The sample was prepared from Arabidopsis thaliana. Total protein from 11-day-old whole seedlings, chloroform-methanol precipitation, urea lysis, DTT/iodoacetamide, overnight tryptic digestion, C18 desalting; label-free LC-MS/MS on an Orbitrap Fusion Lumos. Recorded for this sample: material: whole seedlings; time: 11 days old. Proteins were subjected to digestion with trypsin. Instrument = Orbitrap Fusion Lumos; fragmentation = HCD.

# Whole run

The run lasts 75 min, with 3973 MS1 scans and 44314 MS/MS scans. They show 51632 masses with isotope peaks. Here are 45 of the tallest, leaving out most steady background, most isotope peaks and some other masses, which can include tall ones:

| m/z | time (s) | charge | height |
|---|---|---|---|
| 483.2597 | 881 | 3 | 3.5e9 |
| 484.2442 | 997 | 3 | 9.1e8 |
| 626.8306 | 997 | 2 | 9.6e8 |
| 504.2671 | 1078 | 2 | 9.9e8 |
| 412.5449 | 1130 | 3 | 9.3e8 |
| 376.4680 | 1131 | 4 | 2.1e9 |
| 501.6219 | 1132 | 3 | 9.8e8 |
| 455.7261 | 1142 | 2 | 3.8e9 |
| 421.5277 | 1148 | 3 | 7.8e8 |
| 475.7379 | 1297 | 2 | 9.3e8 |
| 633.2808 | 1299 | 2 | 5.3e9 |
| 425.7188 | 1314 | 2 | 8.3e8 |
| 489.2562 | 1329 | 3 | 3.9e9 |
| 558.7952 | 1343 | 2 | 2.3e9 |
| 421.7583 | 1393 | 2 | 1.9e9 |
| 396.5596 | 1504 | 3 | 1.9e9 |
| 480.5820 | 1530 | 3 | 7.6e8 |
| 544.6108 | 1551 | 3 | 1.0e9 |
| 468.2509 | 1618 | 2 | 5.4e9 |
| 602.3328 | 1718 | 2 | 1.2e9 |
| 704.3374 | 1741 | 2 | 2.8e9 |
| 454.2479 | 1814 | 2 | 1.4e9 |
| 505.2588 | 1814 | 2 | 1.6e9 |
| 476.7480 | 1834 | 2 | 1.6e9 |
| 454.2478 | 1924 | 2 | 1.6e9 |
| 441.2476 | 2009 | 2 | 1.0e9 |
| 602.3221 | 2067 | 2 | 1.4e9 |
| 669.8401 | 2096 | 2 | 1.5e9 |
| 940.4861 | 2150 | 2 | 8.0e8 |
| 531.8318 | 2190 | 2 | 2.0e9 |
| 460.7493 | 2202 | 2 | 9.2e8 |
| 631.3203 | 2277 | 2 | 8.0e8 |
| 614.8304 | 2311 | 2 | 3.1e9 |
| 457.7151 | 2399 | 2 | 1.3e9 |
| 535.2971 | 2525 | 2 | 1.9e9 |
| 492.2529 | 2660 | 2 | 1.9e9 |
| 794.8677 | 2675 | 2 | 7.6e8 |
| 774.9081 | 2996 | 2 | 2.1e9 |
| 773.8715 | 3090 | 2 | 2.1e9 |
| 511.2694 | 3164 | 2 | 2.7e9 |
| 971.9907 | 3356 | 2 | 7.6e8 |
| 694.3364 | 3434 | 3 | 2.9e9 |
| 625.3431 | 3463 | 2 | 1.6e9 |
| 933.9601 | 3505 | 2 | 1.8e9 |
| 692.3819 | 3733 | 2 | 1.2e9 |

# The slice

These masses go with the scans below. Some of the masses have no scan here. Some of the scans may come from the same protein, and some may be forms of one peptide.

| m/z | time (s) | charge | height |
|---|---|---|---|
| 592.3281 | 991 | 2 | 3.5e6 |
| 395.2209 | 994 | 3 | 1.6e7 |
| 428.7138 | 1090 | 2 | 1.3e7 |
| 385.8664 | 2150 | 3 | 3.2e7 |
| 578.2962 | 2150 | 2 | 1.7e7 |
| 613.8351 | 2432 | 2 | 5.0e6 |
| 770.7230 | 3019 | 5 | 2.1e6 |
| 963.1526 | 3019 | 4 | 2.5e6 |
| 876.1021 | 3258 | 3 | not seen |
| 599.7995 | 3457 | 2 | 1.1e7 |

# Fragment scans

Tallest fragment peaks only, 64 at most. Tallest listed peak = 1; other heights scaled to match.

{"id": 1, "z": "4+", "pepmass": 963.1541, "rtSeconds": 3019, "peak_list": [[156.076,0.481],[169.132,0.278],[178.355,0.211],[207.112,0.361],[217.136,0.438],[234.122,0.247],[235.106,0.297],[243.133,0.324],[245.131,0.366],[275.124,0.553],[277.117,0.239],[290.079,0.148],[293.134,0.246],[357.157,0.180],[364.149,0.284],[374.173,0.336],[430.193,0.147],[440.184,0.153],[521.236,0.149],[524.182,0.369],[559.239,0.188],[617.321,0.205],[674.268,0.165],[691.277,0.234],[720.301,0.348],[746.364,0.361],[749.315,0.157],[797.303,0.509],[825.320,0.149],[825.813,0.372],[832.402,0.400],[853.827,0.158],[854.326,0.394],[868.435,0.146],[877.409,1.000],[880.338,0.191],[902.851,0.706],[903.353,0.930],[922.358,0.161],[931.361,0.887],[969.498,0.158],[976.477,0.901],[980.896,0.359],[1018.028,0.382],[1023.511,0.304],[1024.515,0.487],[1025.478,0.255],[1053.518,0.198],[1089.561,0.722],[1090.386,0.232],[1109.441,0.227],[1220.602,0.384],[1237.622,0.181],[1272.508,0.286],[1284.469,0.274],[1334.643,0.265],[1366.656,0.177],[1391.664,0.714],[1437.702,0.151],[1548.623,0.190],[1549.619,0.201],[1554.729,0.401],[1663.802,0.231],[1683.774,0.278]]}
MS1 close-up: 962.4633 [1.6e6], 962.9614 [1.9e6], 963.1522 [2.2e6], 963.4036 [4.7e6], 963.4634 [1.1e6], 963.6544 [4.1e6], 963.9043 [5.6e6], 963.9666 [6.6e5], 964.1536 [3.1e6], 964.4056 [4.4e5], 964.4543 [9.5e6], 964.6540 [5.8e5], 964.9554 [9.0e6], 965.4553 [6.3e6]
First choice: SFEC(+57.02)PVC(+57.02)TQYFELEVVGPGGPPDGHGDEDDEHHH
Confidence: 99%
Source protein: Cytochrome c oxidase subunit 5b-1, mitochondrial (COX5B-1, Q9LW15)
Peak annotations:
m/z 156.076: y1 +H
m/z 293.134: y2 +H
m/z 430.193: y3 +H
m/z 559.239: y4 +E
m/z 674.268: y5 +D
m/z 1090.386: y9
m/z 1284.469: y11 +GH
m/z 797.303: y14^2 +PPD
m/z 825.813: y15^2 +G
m/z 854.326: y16^2 +G
m/z 902.851: y17^2 +P
m/z 931.361: y18^2 +G
m/z 980.896: y19^2 +V
m/z 235.106: b2 +SF
m/z 364.149: b3 +E
m/z 524.182: b4 +C(+57.02)
m/z 720.301: b6 +PV
m/z 880.338: b7 +C(+57.02)
m/z 1109.441: b9 +TQ
m/z 1272.508: b10 +Y
m/z 1548.623: b12 +FE
m/z 275.124: y2-H2O
m/z 922.358: y18-H2O^2
m/z 207.112: a2
m/z 357.157: int(C(+57.02)PV)
m/z 440.184: int(YFE)
m/z 521.236: int(PGGPPD)
m/z 903.353: y17^2 isotope
m/z 1549.619: b12 isotope

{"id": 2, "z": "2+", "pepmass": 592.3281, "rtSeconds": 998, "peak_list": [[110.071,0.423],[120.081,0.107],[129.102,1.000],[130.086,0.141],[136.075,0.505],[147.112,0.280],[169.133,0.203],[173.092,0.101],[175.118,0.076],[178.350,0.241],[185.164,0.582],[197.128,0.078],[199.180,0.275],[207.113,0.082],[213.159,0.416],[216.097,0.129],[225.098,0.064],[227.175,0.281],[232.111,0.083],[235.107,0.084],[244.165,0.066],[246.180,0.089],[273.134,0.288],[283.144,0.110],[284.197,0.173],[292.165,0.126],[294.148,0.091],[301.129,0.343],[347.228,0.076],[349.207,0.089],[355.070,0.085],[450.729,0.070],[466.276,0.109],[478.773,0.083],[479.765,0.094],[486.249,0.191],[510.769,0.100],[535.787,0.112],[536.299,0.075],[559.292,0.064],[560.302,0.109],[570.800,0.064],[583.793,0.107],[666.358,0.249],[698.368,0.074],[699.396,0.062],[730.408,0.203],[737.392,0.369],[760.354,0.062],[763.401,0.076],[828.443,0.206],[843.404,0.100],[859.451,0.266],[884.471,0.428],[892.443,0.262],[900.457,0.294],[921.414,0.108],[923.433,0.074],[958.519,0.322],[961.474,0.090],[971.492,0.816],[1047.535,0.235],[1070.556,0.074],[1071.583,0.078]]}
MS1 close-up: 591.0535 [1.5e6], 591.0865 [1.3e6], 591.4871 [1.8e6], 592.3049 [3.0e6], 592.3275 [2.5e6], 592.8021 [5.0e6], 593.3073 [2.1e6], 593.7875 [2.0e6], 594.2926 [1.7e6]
First choice: IVAYAAEYRK
Confidence: 99%
Source protein: Glutathione S-transferase U20 (GSTU20, Q8L7C9)
Peak annotations:
m/z 147.112: y1 +K
m/z 466.276: y3 +YR
m/z 666.358: y5 +AE
m/z 737.392: y6 +A
m/z 900.457: y7 +Y
m/z 450.729: y7^2
m/z 971.492: y8 +A
m/z 486.249: y8^2
m/z 1070.556: y9 +V
m/z 535.787: y9^2
m/z 213.159: b2 +IV
m/z 284.197: b3 +A
m/z 129.102: y1-H2O
m/z 130.086: y1-NH3
m/z 185.164: a2
m/z 136.075: imm. Y
Probable co-eluting peptide: HYSVSTYTVK [z=2] - y2 246.180, b2 301.129, y3 347.228, y6 698.368, y8 884.471, y9 1047.535

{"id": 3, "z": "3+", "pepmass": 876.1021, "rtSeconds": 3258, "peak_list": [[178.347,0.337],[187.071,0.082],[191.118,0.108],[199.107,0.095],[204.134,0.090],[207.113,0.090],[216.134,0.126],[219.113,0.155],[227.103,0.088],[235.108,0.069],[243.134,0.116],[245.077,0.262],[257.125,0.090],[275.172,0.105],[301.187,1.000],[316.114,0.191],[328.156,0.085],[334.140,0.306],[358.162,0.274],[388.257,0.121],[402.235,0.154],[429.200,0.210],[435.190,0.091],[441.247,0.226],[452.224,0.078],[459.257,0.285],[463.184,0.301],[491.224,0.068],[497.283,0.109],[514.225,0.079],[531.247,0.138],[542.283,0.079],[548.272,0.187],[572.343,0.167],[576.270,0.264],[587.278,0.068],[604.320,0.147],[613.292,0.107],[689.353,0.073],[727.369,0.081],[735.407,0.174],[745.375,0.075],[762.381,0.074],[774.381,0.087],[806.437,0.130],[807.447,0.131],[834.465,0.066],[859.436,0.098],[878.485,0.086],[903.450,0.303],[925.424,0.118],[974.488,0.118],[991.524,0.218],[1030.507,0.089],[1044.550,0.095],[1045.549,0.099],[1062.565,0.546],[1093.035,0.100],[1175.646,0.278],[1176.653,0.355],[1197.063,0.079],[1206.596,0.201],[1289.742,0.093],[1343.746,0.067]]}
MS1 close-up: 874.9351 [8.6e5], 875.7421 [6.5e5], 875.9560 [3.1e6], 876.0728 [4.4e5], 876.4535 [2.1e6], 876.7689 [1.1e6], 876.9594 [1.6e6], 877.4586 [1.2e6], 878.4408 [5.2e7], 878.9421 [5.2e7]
First choice: no peptide assigned

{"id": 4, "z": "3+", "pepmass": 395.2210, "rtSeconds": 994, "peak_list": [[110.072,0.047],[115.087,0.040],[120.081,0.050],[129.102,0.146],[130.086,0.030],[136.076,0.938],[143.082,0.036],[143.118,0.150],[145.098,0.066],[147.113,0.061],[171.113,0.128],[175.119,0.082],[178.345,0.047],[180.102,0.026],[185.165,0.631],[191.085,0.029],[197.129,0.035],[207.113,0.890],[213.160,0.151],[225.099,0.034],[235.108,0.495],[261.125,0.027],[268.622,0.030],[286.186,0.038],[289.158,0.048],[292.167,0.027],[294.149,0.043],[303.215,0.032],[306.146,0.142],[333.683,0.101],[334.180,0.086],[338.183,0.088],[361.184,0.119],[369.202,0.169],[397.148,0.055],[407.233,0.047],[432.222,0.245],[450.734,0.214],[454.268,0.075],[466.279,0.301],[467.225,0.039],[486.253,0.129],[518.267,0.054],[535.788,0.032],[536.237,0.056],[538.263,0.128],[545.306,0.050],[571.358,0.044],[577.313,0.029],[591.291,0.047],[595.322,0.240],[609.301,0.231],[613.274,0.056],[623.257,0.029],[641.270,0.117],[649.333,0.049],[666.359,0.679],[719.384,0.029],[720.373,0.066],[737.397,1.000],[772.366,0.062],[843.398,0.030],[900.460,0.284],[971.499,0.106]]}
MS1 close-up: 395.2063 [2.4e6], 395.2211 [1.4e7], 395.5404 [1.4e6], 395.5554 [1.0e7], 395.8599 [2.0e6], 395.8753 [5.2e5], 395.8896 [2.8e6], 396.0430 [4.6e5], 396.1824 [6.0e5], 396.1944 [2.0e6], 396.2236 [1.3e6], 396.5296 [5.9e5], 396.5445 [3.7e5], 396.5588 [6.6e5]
Same neutral mass as scan 2, in a different charge state and at about the same time. Recurring here: that scan's y3, y5, y6, y7, y7^2, y8, y8^2 and y9^2.
First choice: IVAYAAEYRK
Confidence: 99%
Source protein: Glutathione S-transferase U20 (GSTU20, Q8L7C9)
Peak annotations:
m/z 147.113: y1 +K
m/z 303.215: y2 +R
m/z 466.279: y3 +Y
m/z 595.322: y4 +E
m/z 666.359: y5 +A
m/z 333.683: y5^2
m/z 737.397: y6 +A
m/z 369.202: y6^2
m/z 900.460: y7 +Y
m/z 450.734: y7^2
m/z 971.499: y8 +A
m/z 486.253: y8^2
m/z 535.788: y9^2 +V
m/z 213.160: b2 +IV
m/z 129.102: y1-H2O
m/z 130.086: y1-NH3
m/z 286.186: y2-NH3
m/z 577.313: y4-H2O
m/z 289.158: y4-H2O^2
m/z 649.333: y5-NH3
m/z 719.384: y6-H2O
m/z 720.373: y6-NH3
m/z 185.165: a2
m/z 115.087: int(AA-CO)
m/z 143.082: int(AA)
m/z 143.118: int(VA-CO)
m/z 171.113: int(VA)
m/z 207.113: int(AY-CO)
m/z 235.108: int(AY)
m/z 306.146: int(AYA)
m/z 136.076: imm. Y
Probable co-eluting peptide: SHDGPFIAGER [z=3] - y1 175.119, b2 225.099, y3 361.184, b4 397.148, y4 432.222, y5 545.306, b6 641.270

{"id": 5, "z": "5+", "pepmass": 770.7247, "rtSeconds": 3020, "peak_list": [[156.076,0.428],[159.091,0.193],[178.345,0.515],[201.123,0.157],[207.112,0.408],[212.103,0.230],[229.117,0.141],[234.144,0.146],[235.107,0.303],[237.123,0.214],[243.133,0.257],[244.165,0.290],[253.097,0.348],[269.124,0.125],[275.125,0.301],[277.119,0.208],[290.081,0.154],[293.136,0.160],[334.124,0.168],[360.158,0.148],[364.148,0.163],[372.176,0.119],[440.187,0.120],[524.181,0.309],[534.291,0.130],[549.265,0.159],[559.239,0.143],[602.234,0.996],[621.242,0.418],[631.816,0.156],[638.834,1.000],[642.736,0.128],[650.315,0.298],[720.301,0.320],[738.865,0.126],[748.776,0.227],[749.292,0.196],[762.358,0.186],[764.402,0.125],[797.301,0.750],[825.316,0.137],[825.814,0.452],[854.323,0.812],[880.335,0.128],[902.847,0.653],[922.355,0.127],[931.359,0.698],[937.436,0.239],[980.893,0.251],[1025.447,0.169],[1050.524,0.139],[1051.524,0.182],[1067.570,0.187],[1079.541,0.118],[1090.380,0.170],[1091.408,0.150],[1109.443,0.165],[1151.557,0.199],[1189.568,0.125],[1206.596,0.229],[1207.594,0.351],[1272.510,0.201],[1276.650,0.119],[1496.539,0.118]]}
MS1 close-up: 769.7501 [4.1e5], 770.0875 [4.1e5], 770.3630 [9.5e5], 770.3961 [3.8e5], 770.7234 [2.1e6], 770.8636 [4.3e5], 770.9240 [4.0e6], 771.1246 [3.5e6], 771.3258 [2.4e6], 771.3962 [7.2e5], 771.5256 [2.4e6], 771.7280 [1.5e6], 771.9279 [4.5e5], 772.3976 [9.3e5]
Same neutral mass as scan 1, in a different charge state and at about the same time. The peaks in common include that scan's y4, y9, y14^2, y15^2, y16^2, y17^2, y18^2 and y19^2.
First choice: SFEC(+57.02)PVC(+57.02)TQYFELEVVGPGGPPDGHGDEDDEHHH
Confidence: 99%
Source protein: Cytochrome c oxidase subunit 5b-1, mitochondrial (COX5B-1, Q9LW15)
Peak annotations:
m/z 156.076: y1 +H
m/z 293.136: y2 +H
m/z 559.239: y4 +EH
m/z 1090.380: y9
m/z 642.736: y11^2 +GH
m/z 1496.539: y13 +PD
m/z 748.776: y13^2
m/z 797.301: y14^2 +P
m/z 825.814: y15^2 +G
m/z 854.323: y16^2 +G
m/z 902.847: y17^2 +P
m/z 602.234: y17^3
m/z 931.359: y18^2 +G
m/z 980.893: y19^2 +V
m/z 235.107: b2 +SF
m/z 364.148: b3 +E
m/z 524.181: b4 +C(+57.02)
m/z 621.242: b5 +P
m/z 720.301: b6 +V
m/z 880.335: b7 +C(+57.02)
m/z 1109.443: b9 +TQ
m/z 1272.510: b10 +Y
m/z 275.125: y2-H2O
m/z 922.355: y18-H2O^2
m/z 207.112: a2
m/z 201.123: int(EV-CO)
m/z 212.103: int(GPG)
m/z 229.117: int(EV)
m/z 243.133: int(EL)
m/z 269.124: int(GPGG)
m/z 277.119: int(FE)
m/z 290.081: int(EC(+57.02))
m/z 372.176: int(ELE)

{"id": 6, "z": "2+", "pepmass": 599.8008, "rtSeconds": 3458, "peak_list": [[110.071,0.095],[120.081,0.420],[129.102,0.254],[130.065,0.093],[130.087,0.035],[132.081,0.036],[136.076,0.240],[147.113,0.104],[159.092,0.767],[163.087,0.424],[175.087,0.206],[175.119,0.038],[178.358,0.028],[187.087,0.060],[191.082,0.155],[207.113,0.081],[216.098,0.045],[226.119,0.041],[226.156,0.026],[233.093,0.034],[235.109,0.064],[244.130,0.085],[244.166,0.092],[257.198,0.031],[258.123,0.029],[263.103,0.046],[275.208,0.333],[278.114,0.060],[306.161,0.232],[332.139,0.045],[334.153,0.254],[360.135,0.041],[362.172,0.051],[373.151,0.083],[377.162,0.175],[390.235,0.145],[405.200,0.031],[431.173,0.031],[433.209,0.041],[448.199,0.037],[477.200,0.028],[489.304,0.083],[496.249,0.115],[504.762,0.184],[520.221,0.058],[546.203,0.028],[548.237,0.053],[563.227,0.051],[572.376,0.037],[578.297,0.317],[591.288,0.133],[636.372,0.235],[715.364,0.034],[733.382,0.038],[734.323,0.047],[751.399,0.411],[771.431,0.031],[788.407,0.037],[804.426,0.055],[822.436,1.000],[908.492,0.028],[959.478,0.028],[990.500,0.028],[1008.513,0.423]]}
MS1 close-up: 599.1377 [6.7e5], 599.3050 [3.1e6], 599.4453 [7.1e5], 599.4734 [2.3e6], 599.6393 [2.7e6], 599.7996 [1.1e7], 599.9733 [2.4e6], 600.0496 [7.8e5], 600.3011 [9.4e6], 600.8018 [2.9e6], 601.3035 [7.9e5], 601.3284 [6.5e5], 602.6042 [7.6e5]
First choice: (+43.01)-FWADFVDKK
Confidence: 75%
Source protein: Glutathione S-transferase U20 (GSTU20, Q8L7C9), if the peptide is right
Peak annotations:
m/z 147.113: y1 +K
m/z 275.208: y2 +K
m/z 390.235: y3 +D
m/z 489.304: y4 +V
m/z 636.372: y5 +F
m/z 751.399: y6 +D
m/z 822.436: y7 +A
m/z 1008.513: y8 +W
m/z 504.762: y8^2
m/z 191.082: b1 +(+43.01)-F
m/z 377.162: b2 +W
m/z 448.199: b3 +A
m/z 563.227: b4 +D
m/z 129.102: y1-H2O
m/z 130.087: y1-NH3
m/z 257.198: y2-H2O
m/z 733.382: y6-H2O
m/z 804.426: y7-H2O
m/z 990.500: y8-H2O
m/z 496.249: y8-NH3^2
m/z 163.087: a1
m/z 591.288: precursor-NH3^2
m/z 235.109: int(DF-CO)
m/z 244.130: int(DK)
m/z 258.123: int(WA)
m/z 263.103: int(DF)
m/z 362.172: int(DFV)
m/z 373.151: int(WAD)
m/z 433.209: int(ADFV)
m/z 477.200: int(DFVD)
m/z 520.221: int(WADF)
m/z 120.081: imm. F
m/z 159.092: imm. W

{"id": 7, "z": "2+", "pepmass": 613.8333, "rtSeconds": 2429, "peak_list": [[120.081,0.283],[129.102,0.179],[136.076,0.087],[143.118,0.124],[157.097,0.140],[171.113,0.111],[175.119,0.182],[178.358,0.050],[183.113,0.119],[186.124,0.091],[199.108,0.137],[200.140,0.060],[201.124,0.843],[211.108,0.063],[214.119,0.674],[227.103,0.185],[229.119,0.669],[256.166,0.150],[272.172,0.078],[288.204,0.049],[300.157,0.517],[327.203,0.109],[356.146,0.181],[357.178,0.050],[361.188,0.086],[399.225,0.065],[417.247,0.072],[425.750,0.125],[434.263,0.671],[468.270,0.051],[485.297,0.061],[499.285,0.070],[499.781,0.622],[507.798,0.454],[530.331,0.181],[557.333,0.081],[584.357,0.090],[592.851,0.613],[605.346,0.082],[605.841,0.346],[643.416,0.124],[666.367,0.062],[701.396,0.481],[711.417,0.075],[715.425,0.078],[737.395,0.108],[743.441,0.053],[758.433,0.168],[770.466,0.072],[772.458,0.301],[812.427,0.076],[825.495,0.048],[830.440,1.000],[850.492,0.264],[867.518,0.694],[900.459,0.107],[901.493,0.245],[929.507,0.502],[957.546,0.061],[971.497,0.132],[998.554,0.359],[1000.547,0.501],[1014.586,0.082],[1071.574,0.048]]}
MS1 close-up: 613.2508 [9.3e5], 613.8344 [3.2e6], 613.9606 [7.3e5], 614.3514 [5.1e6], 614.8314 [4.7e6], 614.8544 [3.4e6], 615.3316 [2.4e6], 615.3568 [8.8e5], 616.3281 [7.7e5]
First choice: (+43.01)-IVAYAAEYRK
Confidence: 30%
Source protein: Glutathione S-transferase U20 (GSTU20, Q8L7C9), if the peptide is right
Peak annotations:
m/z 737.395: y6
m/z 900.459: y7 +Y
m/z 971.497: y8 +A
m/z 157.097: b1 +(+43.01)-I
m/z 256.166: b2 +V
m/z 327.203: b3 +A
m/z 129.102: a1
m/z 136.076: imm. Y

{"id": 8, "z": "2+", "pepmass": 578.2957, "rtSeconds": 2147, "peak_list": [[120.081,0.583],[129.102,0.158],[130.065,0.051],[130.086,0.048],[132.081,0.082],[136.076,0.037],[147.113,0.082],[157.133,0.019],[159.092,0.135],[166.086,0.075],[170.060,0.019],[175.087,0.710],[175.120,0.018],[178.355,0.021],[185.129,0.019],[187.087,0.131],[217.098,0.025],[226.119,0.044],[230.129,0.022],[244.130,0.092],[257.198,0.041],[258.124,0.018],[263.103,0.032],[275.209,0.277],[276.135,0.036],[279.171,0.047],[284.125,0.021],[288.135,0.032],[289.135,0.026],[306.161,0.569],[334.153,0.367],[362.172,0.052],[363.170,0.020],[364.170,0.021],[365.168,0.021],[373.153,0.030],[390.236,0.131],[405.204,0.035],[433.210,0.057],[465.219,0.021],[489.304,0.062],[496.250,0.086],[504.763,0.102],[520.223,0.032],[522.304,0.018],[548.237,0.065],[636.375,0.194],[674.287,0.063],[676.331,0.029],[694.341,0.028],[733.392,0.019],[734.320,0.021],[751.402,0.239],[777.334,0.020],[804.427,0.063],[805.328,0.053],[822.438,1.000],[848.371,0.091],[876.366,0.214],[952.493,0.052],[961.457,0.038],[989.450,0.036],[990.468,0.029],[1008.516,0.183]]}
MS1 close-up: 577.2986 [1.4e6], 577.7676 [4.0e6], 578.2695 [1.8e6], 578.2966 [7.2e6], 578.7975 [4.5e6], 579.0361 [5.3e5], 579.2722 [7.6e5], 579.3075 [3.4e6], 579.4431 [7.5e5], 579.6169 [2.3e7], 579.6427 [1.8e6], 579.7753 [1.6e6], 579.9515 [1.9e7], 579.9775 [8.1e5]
First choice: FWADFVDKK
Confidence: 99%
Source protein: Glutathione S-transferase U20 (GSTU20, Q8L7C9)
Peak annotations:
m/z 147.113: y1 +K
m/z 275.209: y2 +K
m/z 390.236: y3 +D
m/z 489.304: y4 +V
m/z 636.375: y5 +F
m/z 751.402: y6 +D
m/z 822.438: y7 +A
m/z 1008.516: y8 +W
m/z 504.763: y8^2
m/z 334.153: b2 +FW
m/z 520.223: b4 +AD
m/z 129.102: y1-H2O
m/z 130.086: y1-NH3
m/z 257.198: y2-H2O
m/z 733.392: y6-H2O
m/z 804.427: y7-H2O
m/z 496.250: y8-NH3^2
m/z 306.161: a2
m/z 230.129: int(WA-CO)
m/z 244.130: int(DK)
m/z 258.124: int(WA)
m/z 263.103: int(DF)
m/z 362.172: int(DFV)
m/z 373.153: int(WAD)
m/z 433.210: int(ADFV)
m/z 120.081: imm. F
m/z 159.092: imm. W

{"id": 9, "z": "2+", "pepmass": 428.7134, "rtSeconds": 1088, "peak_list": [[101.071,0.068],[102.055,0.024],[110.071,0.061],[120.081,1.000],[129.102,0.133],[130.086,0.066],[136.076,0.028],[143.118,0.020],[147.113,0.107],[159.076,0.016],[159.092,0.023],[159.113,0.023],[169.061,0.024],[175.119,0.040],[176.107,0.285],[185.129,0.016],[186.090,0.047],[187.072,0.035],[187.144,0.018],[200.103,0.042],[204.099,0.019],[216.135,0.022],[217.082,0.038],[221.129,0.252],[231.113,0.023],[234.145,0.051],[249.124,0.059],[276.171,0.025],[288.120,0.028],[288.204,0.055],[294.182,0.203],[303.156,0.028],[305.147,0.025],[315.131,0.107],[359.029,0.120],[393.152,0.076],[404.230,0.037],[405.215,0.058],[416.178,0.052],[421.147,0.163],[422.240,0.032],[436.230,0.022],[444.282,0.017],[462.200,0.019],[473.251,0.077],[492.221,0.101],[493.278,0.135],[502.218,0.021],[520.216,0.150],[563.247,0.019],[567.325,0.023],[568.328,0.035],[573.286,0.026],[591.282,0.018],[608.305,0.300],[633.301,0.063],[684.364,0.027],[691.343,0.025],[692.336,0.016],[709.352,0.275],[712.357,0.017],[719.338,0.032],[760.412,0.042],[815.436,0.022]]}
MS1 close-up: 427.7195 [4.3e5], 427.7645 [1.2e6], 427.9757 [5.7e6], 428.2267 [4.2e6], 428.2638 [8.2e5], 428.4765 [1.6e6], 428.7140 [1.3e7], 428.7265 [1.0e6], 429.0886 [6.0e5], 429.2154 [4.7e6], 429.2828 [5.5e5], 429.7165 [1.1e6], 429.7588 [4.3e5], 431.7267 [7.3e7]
First choice: FTDAQFK
Confidence: 99%
Source protein: Glutathione S-transferase U20 (GSTU20, Q8L7C9)
Peak annotations:
m/z 147.113: y1 +K
m/z 294.182: y2 +F
m/z 422.240: y3 +Q
m/z 493.278: y4 +A
m/z 608.305: y5 +D
m/z 709.352: y6 +T
m/z 249.124: b2 +FT
m/z 563.247: b5 +DAQ
m/z 129.102: y1-H2O
m/z 130.086: y1-NH3
m/z 276.171: y2-H2O
m/z 404.230: y3-H2O
m/z 405.215: y3-NH3
m/z 591.282: y5-NH3
m/z 691.343: y6-H2O
m/z 231.113: b2-H2O
m/z 221.129: a2
m/z 159.076: int(DA-CO)
m/z 187.072: int(DA)
m/z 200.103: int(AQ)
m/z 217.082: int(TD)
m/z 288.120: int(TDA)
m/z 315.131: int(DAQ)
m/z 416.178: int(TDAQ)
m/z 462.200: int(DAQF)
m/z 101.071: imm. Q
m/z 120.081: imm. F

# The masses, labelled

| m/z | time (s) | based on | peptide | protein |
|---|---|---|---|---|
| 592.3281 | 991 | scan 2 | IVAYAAEYRK | GSTU20 |
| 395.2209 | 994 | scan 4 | IVAYAAEYRK | GSTU20 |
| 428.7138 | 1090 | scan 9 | FTDAQFK | GSTU20 |
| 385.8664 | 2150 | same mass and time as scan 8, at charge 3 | FWADFVDKK | GSTU20 |
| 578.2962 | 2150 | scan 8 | FWADFVDKK | GSTU20 |
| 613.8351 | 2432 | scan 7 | (+43.01)-IVAYAAEYRK (only a guess) | GSTU20, if the peptide is right |
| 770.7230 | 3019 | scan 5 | SFEC(+57.02)PVC(+57.02)TQYFELEVVGPGGPPDGHGDEDDEHHH | COX5B-1 |
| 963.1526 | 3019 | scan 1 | SFEC(+57.02)PVC(+57.02)TQYFELEVVGPGGPPDGHGDEDDEHHH | COX5B-1 |
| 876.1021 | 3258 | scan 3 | unknown | - |
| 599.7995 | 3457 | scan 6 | (+43.01)-FWADFVDKK (uncertain) | GSTU20, if the peptide is right |

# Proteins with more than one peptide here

- Scans 2, 4, 8 and 9: 3 peptides of Glutathione S-transferase U20 (GSTU20, Q8L7C9). These scans cover residues 97-112 and 205-214 of its 217 residues. Scans 6 and 7 may belong here too.